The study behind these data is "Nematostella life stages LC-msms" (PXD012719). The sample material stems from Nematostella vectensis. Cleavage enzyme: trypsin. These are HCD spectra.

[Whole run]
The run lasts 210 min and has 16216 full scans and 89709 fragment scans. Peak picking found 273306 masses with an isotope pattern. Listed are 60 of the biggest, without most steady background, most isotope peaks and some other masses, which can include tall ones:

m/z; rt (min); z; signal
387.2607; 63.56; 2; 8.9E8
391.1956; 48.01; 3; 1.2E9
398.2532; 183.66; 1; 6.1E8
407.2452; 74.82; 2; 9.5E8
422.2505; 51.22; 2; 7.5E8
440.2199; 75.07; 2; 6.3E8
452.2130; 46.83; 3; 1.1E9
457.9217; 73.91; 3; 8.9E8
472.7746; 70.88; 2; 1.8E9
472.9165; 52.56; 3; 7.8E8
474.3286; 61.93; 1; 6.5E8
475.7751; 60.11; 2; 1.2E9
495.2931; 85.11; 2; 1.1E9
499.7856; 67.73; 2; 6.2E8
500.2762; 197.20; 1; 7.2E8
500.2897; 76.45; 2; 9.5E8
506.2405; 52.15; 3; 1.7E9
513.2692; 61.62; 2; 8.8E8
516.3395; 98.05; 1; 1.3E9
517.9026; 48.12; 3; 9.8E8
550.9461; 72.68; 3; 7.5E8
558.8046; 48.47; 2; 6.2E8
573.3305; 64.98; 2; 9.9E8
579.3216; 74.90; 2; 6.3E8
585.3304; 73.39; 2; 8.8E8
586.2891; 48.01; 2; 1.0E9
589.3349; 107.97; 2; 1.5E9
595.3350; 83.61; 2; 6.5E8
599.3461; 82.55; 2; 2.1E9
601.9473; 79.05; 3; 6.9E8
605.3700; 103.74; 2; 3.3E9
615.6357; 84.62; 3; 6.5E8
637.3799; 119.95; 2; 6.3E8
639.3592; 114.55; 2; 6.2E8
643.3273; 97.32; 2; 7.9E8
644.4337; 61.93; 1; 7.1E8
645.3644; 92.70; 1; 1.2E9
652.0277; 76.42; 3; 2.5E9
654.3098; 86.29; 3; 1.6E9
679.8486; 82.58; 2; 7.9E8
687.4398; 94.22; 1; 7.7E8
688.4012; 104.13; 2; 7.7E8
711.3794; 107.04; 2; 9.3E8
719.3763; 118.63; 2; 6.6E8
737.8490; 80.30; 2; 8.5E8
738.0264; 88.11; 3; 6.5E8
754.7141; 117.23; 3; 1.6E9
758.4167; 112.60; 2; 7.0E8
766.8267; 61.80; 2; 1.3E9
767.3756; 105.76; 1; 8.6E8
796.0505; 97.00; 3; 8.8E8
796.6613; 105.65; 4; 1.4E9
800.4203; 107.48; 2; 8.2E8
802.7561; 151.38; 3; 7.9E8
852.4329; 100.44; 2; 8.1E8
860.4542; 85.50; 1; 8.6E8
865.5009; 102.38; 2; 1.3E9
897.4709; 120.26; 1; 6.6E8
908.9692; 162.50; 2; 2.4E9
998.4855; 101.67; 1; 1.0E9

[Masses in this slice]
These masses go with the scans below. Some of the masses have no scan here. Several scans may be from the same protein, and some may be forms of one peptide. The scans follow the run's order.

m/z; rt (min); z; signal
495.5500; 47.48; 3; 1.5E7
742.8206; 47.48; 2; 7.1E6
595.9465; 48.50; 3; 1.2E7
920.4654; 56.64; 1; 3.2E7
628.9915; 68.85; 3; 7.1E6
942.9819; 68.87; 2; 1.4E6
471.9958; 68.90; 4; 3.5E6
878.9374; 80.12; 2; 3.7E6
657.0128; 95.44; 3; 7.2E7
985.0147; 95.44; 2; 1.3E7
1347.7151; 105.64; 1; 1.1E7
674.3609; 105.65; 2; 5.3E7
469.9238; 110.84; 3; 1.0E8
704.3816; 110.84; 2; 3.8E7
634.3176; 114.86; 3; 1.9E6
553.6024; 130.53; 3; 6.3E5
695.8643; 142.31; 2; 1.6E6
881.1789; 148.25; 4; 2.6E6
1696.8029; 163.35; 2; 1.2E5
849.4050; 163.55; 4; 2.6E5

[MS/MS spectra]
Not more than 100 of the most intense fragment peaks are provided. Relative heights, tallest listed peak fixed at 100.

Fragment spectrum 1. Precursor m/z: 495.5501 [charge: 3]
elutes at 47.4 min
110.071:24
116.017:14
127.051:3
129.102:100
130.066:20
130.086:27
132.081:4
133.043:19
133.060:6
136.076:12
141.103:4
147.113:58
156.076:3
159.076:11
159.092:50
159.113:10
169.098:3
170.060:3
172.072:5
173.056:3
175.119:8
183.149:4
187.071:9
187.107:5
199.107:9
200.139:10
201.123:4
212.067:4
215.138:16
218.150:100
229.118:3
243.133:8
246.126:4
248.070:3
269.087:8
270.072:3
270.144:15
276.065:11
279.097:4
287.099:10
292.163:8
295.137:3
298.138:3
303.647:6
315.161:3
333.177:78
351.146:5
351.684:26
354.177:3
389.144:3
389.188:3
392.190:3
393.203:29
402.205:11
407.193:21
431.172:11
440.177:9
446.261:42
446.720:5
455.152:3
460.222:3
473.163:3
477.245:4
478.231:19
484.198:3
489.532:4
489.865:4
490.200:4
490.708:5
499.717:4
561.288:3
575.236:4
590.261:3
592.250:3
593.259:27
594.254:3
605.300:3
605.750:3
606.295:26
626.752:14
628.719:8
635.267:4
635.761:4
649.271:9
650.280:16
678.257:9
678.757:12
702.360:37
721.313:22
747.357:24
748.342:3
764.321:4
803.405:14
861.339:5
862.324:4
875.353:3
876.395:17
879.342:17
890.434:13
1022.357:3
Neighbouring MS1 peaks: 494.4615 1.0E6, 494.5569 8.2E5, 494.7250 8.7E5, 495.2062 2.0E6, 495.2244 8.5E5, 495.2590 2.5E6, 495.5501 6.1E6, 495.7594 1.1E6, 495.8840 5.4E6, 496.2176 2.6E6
Assignment: KYDADGNDC[Carbamidomethyl]IDAK, 0.99
Source protein: EF-hand domain-containing protein (NEMVEDRAFT_v1g236565, A7RRJ5)
Fragment ions: 129.102 -> y1-H2O | 130.086 -> y1-NH3 | 133.043 -> imm. C(cam) | 136.076 -> imm. Y | 147.113 -> y1 | 159.076 -> internal-DA-CO | 172.072 -> internal-GN | 173.056 -> internal-DG | 187.071 -> internal-DA | 200.139 -> y2-H2O | 201.123 -> y2-NH3 | 218.150 -> y2 | 229.118 -> internal-ID | 248.070 -> internal-DC[Carbamidomethyl]-CO | 276.065 -> internal-DC[Carbamidomethyl] | 279.097 -> internal-YD | 287.099 -> internal-DGN | 292.163 -> b2 | 295.137 -> y5-NH3(2+) | 303.647 -> y5(2+) | 315.161 -> y3-H2O | 333.177 -> y3 | 389.188 -> b3-H2O | 407.193 -> b3 | 431.172 -> b8-H2O(2+) | 440.177 -> b8(2+) | 446.261 -> y4 | 460.222 -> b4-H2O | 478.231 -> b4 | 489.865 -> prec-NH3(3+) | 490.200 -> prec-NH3(3+) M+1 | 575.236 -> b5-H2O | 593.259 -> b5 | 606.295 -> y5 | 650.280 -> b6 | 721.313 -> y6 | 764.321 -> b7 | 861.339 -> b8-H2O | 862.324 -> b8-NH3 | 875.353 -> y8-NH3 | 879.342 -> b8 | 1022.357 -> b9-NH3

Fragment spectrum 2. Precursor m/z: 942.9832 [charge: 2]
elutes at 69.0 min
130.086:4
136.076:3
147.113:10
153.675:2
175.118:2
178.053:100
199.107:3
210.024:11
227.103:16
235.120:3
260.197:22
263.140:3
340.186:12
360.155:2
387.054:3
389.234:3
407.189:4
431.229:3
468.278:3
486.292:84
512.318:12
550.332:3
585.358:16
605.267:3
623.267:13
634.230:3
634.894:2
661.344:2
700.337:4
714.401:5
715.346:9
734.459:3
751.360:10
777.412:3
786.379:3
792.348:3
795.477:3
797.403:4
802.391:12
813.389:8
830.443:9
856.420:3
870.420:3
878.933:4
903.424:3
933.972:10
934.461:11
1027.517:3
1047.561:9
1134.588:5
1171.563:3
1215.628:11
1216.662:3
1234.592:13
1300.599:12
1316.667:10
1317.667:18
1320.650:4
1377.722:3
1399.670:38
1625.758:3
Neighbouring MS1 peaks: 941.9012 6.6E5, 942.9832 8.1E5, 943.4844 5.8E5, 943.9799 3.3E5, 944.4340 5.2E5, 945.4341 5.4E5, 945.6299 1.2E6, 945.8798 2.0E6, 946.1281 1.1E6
Assignment: KYDTDKSGYIEVPELK, 0.99
Source protein: EF-hand domain-containing protein (NEMVEDRAFT_v1g236565, A7RRJ5)
Fragment ions: 130.086 -> y1-NH3 | 136.076 -> imm. Y | 147.113 -> y1 | 199.107 -> internal-PE-CO | 227.103 -> internal-PE | 260.197 -> y2 | 340.186 -> internal-PEL | 389.234 -> y3 | 407.189 -> b3 | 468.278 -> y4-H2O | 486.292 -> y4 | 585.358 -> y5 | 605.267 -> b5-H2O | 623.267 -> b5 | 700.337 -> b12(2+) | 714.401 -> y6 | 751.360 -> b6 | 797.403 -> y14(2+) | 813.389 -> b14(2+) | 870.420 -> y15-NH3(2+) | 878.933 -> y15(2+) | 933.972 -> prec-H2O(2+) | 934.461 -> prec-NH3(2+) | 1047.561 -> y9 | 1134.588 -> y10 | 1171.563 -> b10 | 1300.599 -> b11 | 1377.722 -> y12 | 1399.670 -> b12 | 1625.758 -> b14

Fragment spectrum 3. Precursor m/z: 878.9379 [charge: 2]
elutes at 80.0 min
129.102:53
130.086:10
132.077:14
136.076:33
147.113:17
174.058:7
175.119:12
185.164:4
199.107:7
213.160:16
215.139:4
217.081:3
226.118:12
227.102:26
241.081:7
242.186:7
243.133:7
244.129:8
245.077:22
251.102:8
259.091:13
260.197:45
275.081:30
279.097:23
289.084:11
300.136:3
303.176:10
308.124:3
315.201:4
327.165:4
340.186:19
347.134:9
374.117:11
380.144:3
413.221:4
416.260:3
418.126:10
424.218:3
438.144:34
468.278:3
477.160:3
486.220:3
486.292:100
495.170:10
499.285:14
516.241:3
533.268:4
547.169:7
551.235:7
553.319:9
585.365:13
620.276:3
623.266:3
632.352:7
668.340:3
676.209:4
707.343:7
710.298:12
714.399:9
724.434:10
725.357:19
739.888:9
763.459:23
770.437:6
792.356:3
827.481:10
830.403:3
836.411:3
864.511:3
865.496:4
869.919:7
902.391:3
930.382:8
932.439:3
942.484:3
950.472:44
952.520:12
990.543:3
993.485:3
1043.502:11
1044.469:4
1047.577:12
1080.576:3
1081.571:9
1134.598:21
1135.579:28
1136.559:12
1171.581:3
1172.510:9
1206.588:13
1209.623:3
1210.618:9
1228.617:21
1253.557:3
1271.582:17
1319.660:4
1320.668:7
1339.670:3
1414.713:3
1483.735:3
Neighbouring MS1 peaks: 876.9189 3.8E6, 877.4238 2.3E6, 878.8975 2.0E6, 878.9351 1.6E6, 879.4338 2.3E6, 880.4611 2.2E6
Against scan 2, this peptide measures about 128.09 Da lighter. Shared peaks include that scan's y1, y2, y4, y5, y6, y9 and y10. Moved by the same mass: that scan's b3 to 279.097 (b2 here), b5 to 495.170 (b4 here), b6 to 623.266 (b5 here), b11 to 1172.510 (b10 here), b12 to 1271.582 (b11 here).
Assignment: YDTDKSGYIEVPELK, 0.99
Source protein: EF-hand domain-containing protein (NEMVEDRAFT_v1g236565, A7RRJ5)
Fragment ions: 129.102 -> y1-H2O | 130.086 -> y1-NH3 | 136.076 -> imm. Y | 147.113 -> y1 | 242.186 -> y2-H2O | 251.102 -> a2 | 260.197 -> y2 | 279.097 -> b2 | 308.124 -> internal-SGY | 340.186 -> internal-PEL | 380.144 -> b3 | 468.278 -> y4-H2O | 477.160 -> b4-H2O | 486.292 -> y4 | 495.170 -> b4 | 585.365 -> y5 | 623.266 -> b5 | 710.298 -> b6 | 714.399 -> y6 | 739.888 -> y13(2+) | 827.481 -> y7 | 902.391 -> a8 | 930.382 -> b8 | 990.543 -> y8 | 1047.577 -> y9 | 1134.598 -> y10 | 1172.510 -> b10 | 1253.557 -> b11-H2O | 1271.582 -> b11

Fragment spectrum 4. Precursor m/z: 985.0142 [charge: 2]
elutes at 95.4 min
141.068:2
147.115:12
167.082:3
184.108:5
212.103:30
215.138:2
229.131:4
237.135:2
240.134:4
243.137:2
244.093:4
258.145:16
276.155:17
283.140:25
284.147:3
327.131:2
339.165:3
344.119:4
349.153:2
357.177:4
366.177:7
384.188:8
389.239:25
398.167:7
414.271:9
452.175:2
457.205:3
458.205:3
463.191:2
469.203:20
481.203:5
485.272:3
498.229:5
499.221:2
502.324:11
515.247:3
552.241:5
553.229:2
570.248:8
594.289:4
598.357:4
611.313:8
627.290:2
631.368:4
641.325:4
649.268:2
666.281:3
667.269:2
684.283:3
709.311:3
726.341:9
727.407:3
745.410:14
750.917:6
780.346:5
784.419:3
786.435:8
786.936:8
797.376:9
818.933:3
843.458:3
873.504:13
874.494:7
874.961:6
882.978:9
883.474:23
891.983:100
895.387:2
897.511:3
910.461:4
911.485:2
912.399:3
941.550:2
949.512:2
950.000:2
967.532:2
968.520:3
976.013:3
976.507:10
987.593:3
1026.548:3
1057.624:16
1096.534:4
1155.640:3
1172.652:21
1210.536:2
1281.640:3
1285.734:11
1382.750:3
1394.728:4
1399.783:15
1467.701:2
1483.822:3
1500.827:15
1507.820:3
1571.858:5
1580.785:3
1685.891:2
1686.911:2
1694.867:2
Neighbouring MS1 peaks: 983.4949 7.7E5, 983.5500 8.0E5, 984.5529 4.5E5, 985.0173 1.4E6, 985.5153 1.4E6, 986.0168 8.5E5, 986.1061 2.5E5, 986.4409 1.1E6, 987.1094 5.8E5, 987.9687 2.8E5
Assignment: ADPNATNLDALKNEILEK, 0.99
Source protein: EF-hand domain-containing protein (NEMVEDRAFT_v1g236565, A7RRJ5)
Fragment ions: 147.115 -> y1 | 184.108 -> internal-PN-CO | 212.103 -> internal-PN | 244.093 -> internal-NE | 258.145 -> y2-H2O | 276.155 -> y2 | 283.140 -> internal-PNA | 327.131 -> internal-DPN | 339.165 -> internal-NEI-H2O | 357.177 -> internal-NEI | 384.188 -> internal-PNAT | 389.239 -> y3 | 398.167 -> b4 | 452.175 -> b5-NH3 | 469.203 -> b5 | 485.272 -> internal-LKNE | 498.229 -> internal-PNATN | 502.324 -> y4 | 552.241 -> b6-H2O | 553.229 -> b6-NH3 | 570.248 -> b6 | 611.313 -> internal-PNATNL | 631.368 -> y5 | 666.281 -> b7-H2O | 667.269 -> b7-NH3 | 745.410 -> y6 | 750.917 -> y13(2+) | 780.346 -> b8-NH3 | 786.435 -> y14(2+) | 786.936 -> y14(2+) M+1 | 797.376 -> b8 | 843.458 -> y15(2+) | 873.504 -> y7 | 882.978 -> y16-H2O(2+) | 883.474 -> y16-NH3(2+) | 891.983 -> y16(2+) | 895.387 -> b9-NH3 | 912.399 -> b9 | 976.013 -> prec-H2O(2+) | 976.507 -> prec-NH3(2+) | 1057.624 -> y9 | 1096.534 -> b11 | 1172.652 -> y10 | 1285.734 -> y11 | 1382.750 -> y12-NH3 | 1399.783 -> y12 | 1467.701 -> b14 | 1500.827 -> y13 | 1571.858 -> y14 | 1580.785 -> b15 | 1685.891 -> y15

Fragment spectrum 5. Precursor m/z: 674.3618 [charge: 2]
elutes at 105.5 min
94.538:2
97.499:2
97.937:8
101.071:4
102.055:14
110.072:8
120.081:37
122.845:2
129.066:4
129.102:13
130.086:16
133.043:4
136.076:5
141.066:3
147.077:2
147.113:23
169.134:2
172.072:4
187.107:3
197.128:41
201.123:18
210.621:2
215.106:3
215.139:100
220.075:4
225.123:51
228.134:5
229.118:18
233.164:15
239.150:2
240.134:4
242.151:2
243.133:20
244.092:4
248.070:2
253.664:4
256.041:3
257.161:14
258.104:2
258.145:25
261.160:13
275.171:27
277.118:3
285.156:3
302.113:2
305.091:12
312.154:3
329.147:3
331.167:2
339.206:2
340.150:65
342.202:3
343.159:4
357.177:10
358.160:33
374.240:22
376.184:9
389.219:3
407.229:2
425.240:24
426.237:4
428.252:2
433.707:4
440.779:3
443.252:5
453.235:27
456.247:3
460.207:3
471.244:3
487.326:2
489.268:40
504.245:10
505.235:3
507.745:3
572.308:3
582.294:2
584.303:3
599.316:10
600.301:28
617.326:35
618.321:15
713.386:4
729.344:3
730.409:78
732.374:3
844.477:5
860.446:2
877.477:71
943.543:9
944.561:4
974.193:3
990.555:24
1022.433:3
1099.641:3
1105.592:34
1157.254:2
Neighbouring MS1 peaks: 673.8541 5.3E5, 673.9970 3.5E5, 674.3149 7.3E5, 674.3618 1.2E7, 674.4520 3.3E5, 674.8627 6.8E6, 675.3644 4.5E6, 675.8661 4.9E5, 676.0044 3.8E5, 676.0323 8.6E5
Assignment: ELDLFLQDVQK, 0.99
Source protein: EF-hand domain-containing protein (NEMVEDRAFT_v1g236565, A7RRJ5)
Fragment ions: 101.071 -> imm. Q | 102.055 -> a1 | 120.081 -> imm. F | 129.102 -> y1-H2O | 130.086 -> y1-NH3 | 147.113 -> y1 | 201.123 -> internal-LD-CO | 215.139 -> a2 | 225.123 -> b2-H2O | 228.134 -> internal-VQ | 229.118 -> internal-LD | 233.164 -> internal-LF-CO | 242.151 -> internal-LQ | 243.133 -> b2 | 244.092 -> internal-QD | 257.161 -> y2-H2O | 258.145 -> y2-NH3 | 261.160 -> internal-LF | 275.171 -> y2 | 340.150 -> b3-H2O | 342.202 -> internal-LDL | 343.159 -> internal-QDV | 357.177 -> internal-LQD | 358.160 -> b3 | 374.240 -> y3 | 376.184 -> internal-DLF | 389.219 -> internal-FLQ | 443.252 -> a4 | 453.235 -> b4-H2O | 456.247 -> internal-LQDV | 471.244 -> b4 | 489.268 -> y4 | 504.245 -> internal-FLQD | 599.316 -> y5-H2O | 600.301 -> b5-H2O | 617.326 -> y5 | 713.386 -> b6-H2O | 730.409 -> y6 | 860.446 -> y7-NH3 | 877.477 -> y7 | 990.555 -> y8 | 1105.592 -> y9

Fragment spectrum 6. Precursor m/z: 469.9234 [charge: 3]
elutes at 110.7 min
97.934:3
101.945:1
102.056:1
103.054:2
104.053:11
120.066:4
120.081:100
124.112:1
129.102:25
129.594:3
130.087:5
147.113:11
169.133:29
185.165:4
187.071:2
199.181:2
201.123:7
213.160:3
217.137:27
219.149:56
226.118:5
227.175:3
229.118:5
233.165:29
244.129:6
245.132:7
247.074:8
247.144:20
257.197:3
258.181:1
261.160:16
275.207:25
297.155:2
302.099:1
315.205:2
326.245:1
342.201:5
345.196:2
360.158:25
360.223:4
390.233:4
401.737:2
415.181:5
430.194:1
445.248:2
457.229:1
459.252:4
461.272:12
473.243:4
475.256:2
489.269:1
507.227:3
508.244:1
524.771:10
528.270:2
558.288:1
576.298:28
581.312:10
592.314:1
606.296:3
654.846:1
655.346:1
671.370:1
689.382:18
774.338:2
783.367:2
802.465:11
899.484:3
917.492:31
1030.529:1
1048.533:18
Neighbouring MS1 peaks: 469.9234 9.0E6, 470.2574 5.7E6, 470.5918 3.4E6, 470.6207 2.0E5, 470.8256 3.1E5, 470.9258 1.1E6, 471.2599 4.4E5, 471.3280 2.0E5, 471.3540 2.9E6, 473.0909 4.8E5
Assignment: VFLMDLLDADKK, 0.99
Source protein: EF-hand domain-containing protein (NEMVEDRAFT_v1g236565, A7RRJ5)
Fragment ions: 104.053 -> imm. M | 120.081 -> imm. F | 129.102 -> y1-H2O | 129.594 -> y2-NH3(2+) | 130.087 -> y1-NH3 | 147.113 -> y1 | 187.071 -> internal-DA | 199.181 -> internal-LL-CO | 201.123 -> internal-DL-CO | 217.137 -> internal-LM-CO | 219.149 -> a2 | 227.175 -> internal-LL | 229.118 -> internal-DL | 233.165 -> internal-FL-CO | 244.129 -> internal-DK | 245.132 -> internal-LM | 247.074 -> internal-MD | 247.144 -> b2 | 257.197 -> y2-H2O | 258.181 -> y2-NH3 | 261.160 -> internal-FL | 275.207 -> y2 | 302.099 -> internal-DAD | 342.201 -> internal-DLL | 345.196 -> y6(2+) | 360.158 -> internal-LMD | 390.233 -> y3 | 401.737 -> y7(2+) | 415.181 -> internal-LDAD | 430.194 -> internal-DADK | 457.229 -> internal-DLLD | 459.252 -> y8(2+) | 461.272 -> y4 | 473.243 -> internal-LMDL | 507.227 -> internal-FLMD | 524.771 -> y9(2+) | 558.288 -> y5-H2O | 576.298 -> y5 | 581.312 -> y10(2+) | 606.296 -> b5 | 654.846 -> y11(2+) | 655.346 -> y11(2+) M+1 | 671.370 -> y6-H2O | 689.382 -> y6 | 802.465 -> y7 | 899.484 -> y8-H2O | 917.492 -> y8 | 1030.529 -> y9-H2O | 1048.533 -> y9

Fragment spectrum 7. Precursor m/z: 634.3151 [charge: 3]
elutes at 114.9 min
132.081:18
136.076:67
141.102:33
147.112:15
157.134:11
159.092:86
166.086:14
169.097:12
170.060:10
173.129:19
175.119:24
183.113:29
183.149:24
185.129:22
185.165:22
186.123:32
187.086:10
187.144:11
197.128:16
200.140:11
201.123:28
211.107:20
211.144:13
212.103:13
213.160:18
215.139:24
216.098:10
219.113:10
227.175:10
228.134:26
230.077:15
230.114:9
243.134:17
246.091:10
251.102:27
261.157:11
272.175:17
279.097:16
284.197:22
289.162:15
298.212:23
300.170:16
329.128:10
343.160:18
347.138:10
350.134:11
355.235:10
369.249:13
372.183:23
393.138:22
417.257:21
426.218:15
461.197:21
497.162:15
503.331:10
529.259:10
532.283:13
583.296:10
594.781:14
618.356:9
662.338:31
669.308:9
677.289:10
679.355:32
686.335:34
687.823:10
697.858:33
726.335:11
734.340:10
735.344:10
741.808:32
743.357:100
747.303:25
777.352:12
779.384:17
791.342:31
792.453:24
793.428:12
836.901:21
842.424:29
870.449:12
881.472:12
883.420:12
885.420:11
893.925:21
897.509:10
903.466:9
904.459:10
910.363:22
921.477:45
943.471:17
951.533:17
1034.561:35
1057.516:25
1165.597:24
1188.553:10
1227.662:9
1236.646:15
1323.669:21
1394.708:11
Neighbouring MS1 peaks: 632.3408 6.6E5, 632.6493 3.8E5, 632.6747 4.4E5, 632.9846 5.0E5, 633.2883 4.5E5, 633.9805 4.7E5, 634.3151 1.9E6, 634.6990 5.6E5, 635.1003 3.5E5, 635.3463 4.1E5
Assignment: INDYASAMIEIFDRNK via the M+1 peak, 0.99
Source protein: EF-hand domain-containing protein (NEMVEDRAFT_v1g236565, A7RRJ5)
Fragment ions: 136.076 -> imm. Y | 147.112 -> y1 | 200.140 -> a2 | 211.107 -> b2-NH3 | 212.103 -> internal-ASA-H2O | 228.134 -> b2 | 230.114 -> internal-ASA | 261.157 -> y2 | 343.160 -> b3 | 350.134 -> internal-DYA | 393.138 -> internal-NDY | 417.257 -> y3 | 532.283 -> y4 | 662.338 -> y11(2+) | 679.355 -> y5 | 697.858 -> y12(2+) | 779.384 -> y13(2+) | 836.901 -> y14(2+) | 885.420 -> y15-NH3(2+) | 893.925 -> y15(2+) | 903.466 -> y7-H2O | 904.459 -> y7-NH3 | 921.477 -> y7 | 1034.561 -> y8 | 1165.597 -> y9 | 1236.646 -> y10 | 1323.669 -> y11 | 1394.708 -> y12

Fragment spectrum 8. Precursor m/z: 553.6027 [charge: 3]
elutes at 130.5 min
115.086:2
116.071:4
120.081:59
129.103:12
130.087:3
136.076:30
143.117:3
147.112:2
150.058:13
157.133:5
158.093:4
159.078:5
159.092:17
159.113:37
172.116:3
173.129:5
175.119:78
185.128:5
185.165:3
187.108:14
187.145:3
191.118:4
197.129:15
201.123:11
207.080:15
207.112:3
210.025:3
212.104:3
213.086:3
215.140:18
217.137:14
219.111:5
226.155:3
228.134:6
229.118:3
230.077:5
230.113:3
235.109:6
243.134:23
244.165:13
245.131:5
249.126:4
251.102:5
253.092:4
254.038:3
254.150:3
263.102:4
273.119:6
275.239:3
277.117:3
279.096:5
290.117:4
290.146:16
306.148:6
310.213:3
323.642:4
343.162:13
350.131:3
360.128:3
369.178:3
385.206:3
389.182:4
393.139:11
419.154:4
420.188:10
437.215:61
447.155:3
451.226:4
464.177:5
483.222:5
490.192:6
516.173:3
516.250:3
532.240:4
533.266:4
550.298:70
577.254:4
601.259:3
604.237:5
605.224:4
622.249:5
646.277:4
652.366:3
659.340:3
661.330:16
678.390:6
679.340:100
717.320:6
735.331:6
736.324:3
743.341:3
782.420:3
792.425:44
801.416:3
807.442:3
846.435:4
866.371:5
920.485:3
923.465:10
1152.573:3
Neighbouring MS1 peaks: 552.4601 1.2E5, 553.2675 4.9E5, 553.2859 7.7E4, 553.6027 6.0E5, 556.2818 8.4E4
Assignment: INDYASAMIEIFDR via the M+1 peak, 0.99
Source protein: EF-hand domain-containing protein (NEMVEDRAFT_v1g236565, A7RRJ5)
Fragment ions: 120.081 -> imm. F | 136.076 -> imm. Y | 158.093 -> y1-NH3 | 159.078 -> internal-AS | 175.119 -> y1 | 207.112 -> internal-YA-CO | 212.104 -> internal-ASA-H2O | 215.140 -> internal-IE-CO | 217.137 -> internal-MI-CO | 219.111 -> y3(2+) | 228.134 -> b2 | 230.077 -> internal-ND | 230.113 -> internal-ASA | 235.109 -> internal-YA | 243.134 -> internal-IE | 245.131 -> internal-MI | 251.102 -> internal-DY-CO | 263.102 -> internal-FD | 273.119 -> y2-NH3 | 279.096 -> internal-DY | 290.117 -> internal-SAM | 290.146 -> y2 | 343.162 -> b3 | 393.139 -> internal-NDY | 420.188 -> y3-NH3 | 437.215 -> y3 | 464.177 -> internal-NDYA | 533.266 -> y4-NH3 | 550.298 -> y4 | 646.277 -> b6-H2O | 661.330 -> y5-H2O | 679.340 -> y5 | 717.320 -> b7-H2O | 735.331 -> b7 | 792.425 -> y6 | 866.371 -> b8 | 923.465 -> y7 | 1152.573 -> y10

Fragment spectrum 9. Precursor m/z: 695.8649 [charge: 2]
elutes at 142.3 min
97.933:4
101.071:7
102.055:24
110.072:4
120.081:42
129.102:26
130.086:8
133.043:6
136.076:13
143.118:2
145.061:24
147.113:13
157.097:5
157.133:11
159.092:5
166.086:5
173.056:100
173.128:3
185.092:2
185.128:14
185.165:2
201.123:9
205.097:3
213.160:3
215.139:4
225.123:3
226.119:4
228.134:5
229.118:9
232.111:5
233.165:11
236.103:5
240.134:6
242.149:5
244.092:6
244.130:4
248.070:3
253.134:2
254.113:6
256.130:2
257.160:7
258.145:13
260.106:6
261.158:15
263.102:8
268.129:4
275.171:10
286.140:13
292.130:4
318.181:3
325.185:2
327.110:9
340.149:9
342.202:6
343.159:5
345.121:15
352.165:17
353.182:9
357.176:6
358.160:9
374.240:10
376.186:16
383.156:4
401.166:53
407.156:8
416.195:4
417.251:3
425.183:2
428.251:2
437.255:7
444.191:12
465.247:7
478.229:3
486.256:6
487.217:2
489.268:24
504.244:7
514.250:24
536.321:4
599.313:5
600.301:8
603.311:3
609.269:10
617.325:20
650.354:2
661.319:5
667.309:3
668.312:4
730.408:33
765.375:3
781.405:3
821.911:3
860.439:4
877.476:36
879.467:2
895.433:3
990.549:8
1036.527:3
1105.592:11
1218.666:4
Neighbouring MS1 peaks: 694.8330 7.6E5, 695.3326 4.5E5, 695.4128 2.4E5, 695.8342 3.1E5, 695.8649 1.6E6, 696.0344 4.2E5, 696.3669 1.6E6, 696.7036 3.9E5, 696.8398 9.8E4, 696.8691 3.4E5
Relative to scan 5, this peptide measures about 43.01 Da heavier. Shared peaks include that scan's y1, y2, y3, y4, y5, y6, y7 and y9. Moved by the same mass: that scan's b2 to 286.140, b3 to 401.166, b4 to 514.250.
Assignment: [Carbamyl]-ELDLFLQDVQK, 0.90
Source protein: EF-hand domain-containing protein (NEMVEDRAFT_v1g236565, A7RRJ5)
Fragment ions: 101.071 -> imm. Q | 102.055 -> imm. E | 120.081 -> imm. F | 129.102 -> y1-H2O | 130.086 -> y1-NH3 | 145.061 -> a1 | 147.113 -> y1 | 173.056 -> b1 | 201.123 -> internal-LD-CO | 228.134 -> internal-VQ | 229.118 -> internal-LD | 233.165 -> internal-LF-CO | 242.149 -> internal-LQ | 244.092 -> internal-QD | 257.160 -> y2-H2O | 258.145 -> a2 | 261.158 -> internal-LF | 268.129 -> b2-H2O | 275.171 -> y2 | 286.140 -> b2 | 342.202 -> internal-LDL | 343.159 -> internal-QDV | 357.176 -> internal-LQD | 374.240 -> y3 | 376.186 -> internal-DLF | 383.156 -> b3-H2O | 401.166 -> b3 | 486.256 -> a4 | 489.268 -> y4 | 504.244 -> internal-FLQD | 514.250 -> b4 | 599.313 -> y5-H2O | 600.301 -> y5-NH3 | 617.325 -> y5 | 661.319 -> b5 | 730.408 -> y6 | 877.476 -> y7 | 1105.592 -> y9 | 1218.666 -> y10

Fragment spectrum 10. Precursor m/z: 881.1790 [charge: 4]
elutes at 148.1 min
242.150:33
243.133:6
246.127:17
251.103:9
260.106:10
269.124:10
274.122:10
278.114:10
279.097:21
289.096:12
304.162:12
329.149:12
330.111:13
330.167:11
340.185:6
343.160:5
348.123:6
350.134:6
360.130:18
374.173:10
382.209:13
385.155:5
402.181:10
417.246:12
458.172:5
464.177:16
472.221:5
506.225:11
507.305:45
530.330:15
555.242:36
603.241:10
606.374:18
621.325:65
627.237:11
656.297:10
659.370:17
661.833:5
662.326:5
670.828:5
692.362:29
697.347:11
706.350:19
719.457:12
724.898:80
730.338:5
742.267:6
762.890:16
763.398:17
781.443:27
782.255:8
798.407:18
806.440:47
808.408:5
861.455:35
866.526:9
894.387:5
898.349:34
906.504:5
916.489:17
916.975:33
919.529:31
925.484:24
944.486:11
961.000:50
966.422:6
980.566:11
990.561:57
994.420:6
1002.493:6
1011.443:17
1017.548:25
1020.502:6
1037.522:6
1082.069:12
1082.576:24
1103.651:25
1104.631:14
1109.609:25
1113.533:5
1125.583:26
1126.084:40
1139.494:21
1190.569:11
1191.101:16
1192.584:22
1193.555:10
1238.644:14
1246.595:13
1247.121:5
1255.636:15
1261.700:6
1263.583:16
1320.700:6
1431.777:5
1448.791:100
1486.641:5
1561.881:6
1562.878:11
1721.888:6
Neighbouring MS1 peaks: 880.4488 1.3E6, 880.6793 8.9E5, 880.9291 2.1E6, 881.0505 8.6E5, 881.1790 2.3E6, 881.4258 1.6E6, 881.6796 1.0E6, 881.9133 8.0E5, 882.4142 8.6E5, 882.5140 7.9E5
Assignment: YDANYDGVIQMSELAQC[Carbamidomethyl]LPLEENFLVGFRK via the M+2 peak, 0.98
Source protein: EF-hand domain-containing protein (NEMVEDRAFT_v1g236565, A7RRJ5)
Fragment ions: 242.150 -> internal-IQ | 243.133 -> internal-EL | 246.127 -> internal-C[Carbamidomethyl]L-CO | 251.103 -> a2 | 260.106 -> internal-QM | 274.122 -> internal-C[Carbamidomethyl]L | 278.114 -> internal-NY | 279.097 -> b2 | 289.096 -> internal-QC[Carbamidomethyl] | 330.111 -> internal-MSE-H2O | 330.167 -> internal-SEL | 340.185 -> internal-PLE | 348.123 -> internal-MSE | 350.134 -> b3 | 360.130 -> internal-AQC[Carbamidomethyl] | 402.181 -> internal-QC[Carbamidomethyl]L | 417.246 -> internal-FLVG | 464.177 -> b4 | 507.305 -> y4 | 606.374 -> y5 | 627.237 -> b5 | 719.457 -> y6 | 724.898 -> y12(2+) | 730.338 -> internal-PLEENF | 742.267 -> b6 | 781.443 -> y13(2+) | 782.255 -> b7-NH3 | 861.455 -> y14(2+) | 866.526 -> y7 | 898.349 -> b8 | 916.489 -> y15-H2O(2+) | 916.975 -> y15-NH3(2+) | 925.484 -> y15(2+) | 961.000 -> y16(2+) | 980.566 -> y8 | 994.420 -> b9-NH3 | 1011.443 -> b9 | 1017.548 -> y17(2+) | 1082.069 -> y18(2+) | 1082.576 -> y18(2+) M+1 | 1109.609 -> y9 | 1125.583 -> y19(2+) | 1126.084 -> y19(2+) M+1 | 1139.494 -> b10 | 1191.101 -> y20(2+) | 1238.644 -> y10 | 1431.777 -> y12-NH3 | 1448.791 -> y12 | 1561.881 -> y13 | 1562.878 -> y13 M+1 | 1721.888 -> y14

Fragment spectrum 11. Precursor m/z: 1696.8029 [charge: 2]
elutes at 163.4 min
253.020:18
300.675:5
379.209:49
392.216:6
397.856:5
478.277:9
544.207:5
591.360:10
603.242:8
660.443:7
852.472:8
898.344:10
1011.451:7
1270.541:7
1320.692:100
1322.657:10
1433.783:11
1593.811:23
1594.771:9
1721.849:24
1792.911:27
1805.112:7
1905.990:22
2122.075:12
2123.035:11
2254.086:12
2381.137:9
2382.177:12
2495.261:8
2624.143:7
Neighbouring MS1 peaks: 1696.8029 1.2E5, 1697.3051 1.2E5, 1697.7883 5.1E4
Assignment: YDANYDGVIQMSELAQC[Carbamidomethyl]LPLEENFLVGFR via the M+1 peak, 0.90
Source protein: EF-hand domain-containing protein (NEMVEDRAFT_v1g236565, A7RRJ5)
Fragment ions: 379.209 -> y3 | 478.277 -> y4 | 591.360 -> y5 | 852.472 -> y7 | 1011.451 -> b9 | 1270.541 -> b11 | 1320.692 -> y11 | 1433.783 -> y12 | 1593.811 -> y13 | 1792.911 -> y15 | 1905.990 -> y16 | 2122.075 -> y18

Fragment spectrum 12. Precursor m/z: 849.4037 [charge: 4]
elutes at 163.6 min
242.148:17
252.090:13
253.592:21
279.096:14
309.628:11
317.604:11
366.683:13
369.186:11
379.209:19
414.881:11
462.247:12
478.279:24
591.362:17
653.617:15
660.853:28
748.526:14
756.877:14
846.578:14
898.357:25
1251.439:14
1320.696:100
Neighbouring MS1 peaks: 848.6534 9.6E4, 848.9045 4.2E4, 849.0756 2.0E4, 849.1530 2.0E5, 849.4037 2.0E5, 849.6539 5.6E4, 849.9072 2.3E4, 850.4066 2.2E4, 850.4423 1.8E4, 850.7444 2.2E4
Assignment: YDANYDGVIQMSELAQC[Carbamidomethyl]LPLEENFLVGFR via the M+3 peak, 0.30 / YDANYDGVIQMSELAQ[Deamidated]C[Carbamidomethyl]LPLEENFLVGFR via the M+2 peak, 0.15 / YDANYDGVIQ[Deamidated]MSELAQC[Carbamidomethyl]LPLEENFLVGFR via the M+2 peak, 0.10
The 1 Da shift has two readings: isotope or deamidation.
Source protein: EF-hand domain-containing protein (NEMVEDRAFT_v1g236565, A7RRJ5), if the peptide is right
Fragment ions for the leading candidate: 242.148 -> internal-IQ | 279.096 -> b2 | 379.209 -> y3 | 478.279 -> y4 | 591.362 -> y5 | 660.853 -> y11(2+) | 898.357 -> b8 | 1320.696 -> y11

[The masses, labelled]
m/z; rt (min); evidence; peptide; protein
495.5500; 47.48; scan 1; KYDADGNDC[Carbamidomethyl]IDAK; EF-hand domain-containing protein (A7RRJ5)
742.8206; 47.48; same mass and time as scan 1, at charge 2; KYDADGNDC[Carbamidomethyl]IDAK; EF-hand domain-containing protein (A7RRJ5)
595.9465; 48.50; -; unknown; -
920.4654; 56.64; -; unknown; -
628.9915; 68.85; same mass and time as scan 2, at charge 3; KYDTDKSGYIEVPELK; EF-hand domain-containing protein (A7RRJ5)
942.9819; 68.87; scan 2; KYDTDKSGYIEVPELK; EF-hand domain-containing protein (A7RRJ5)
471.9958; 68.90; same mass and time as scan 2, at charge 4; KYDTDKSGYIEVPELK; EF-hand domain-containing protein (A7RRJ5)
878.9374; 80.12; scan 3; YDTDKSGYIEVPELK; EF-hand domain-containing protein (A7RRJ5)
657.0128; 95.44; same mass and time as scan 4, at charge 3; ADPNATNLDALKNEILEK; EF-hand domain-containing protein (A7RRJ5)
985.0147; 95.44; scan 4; ADPNATNLDALKNEILEK; EF-hand domain-containing protein (A7RRJ5)
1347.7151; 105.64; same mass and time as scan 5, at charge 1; ELDLFLQDVQK; EF-hand domain-containing protein (A7RRJ5)
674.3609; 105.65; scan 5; ELDLFLQDVQK; EF-hand domain-containing protein (A7RRJ5)
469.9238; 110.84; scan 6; VFLMDLLDADKK; EF-hand domain-containing protein (A7RRJ5)
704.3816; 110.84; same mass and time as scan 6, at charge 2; VFLMDLLDADKK; EF-hand domain-containing protein (A7RRJ5)
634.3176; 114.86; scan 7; INDYASAMIEIFDRNK via the M+1 peak; EF-hand domain-containing protein (A7RRJ5)
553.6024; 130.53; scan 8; INDYASAMIEIFDR via the M+1 peak; EF-hand domain-containing protein (A7RRJ5)
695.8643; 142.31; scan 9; [Carbamyl]-ELDLFLQDVQK; EF-hand domain-containing protein (A7RRJ5)
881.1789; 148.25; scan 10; YDANYDGVIQMSELAQC[Carbamidomethyl]LPLEENFLVGFRK via the M+2 peak; EF-hand domain-containing protein (A7RRJ5)
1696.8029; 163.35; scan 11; YDANYDGVIQMSELAQC[Carbamidomethyl]LPLEENFLVGFR via the M+1 peak; EF-hand domain-containing protein (A7RRJ5)
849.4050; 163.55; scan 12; YDANYDGVIQMSELAQC[Carbamidomethyl]LPLEENFLVGFR via the M+3 peak (only a guess); EF-hand domain-containing protein (A7RRJ5), if the peptide is right

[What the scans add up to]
- Scans 1, 2, 3, 4, 5, 6, 7, 8, 9, 10 and 11: 10 peptides of EF-hand domain-containing protein (NEMVEDRAFT_v1g236565, A7RRJ5). These scans cover residues 33-104, 119-146 and 153-168 of its 187 residues. Scan 12 may belong here too.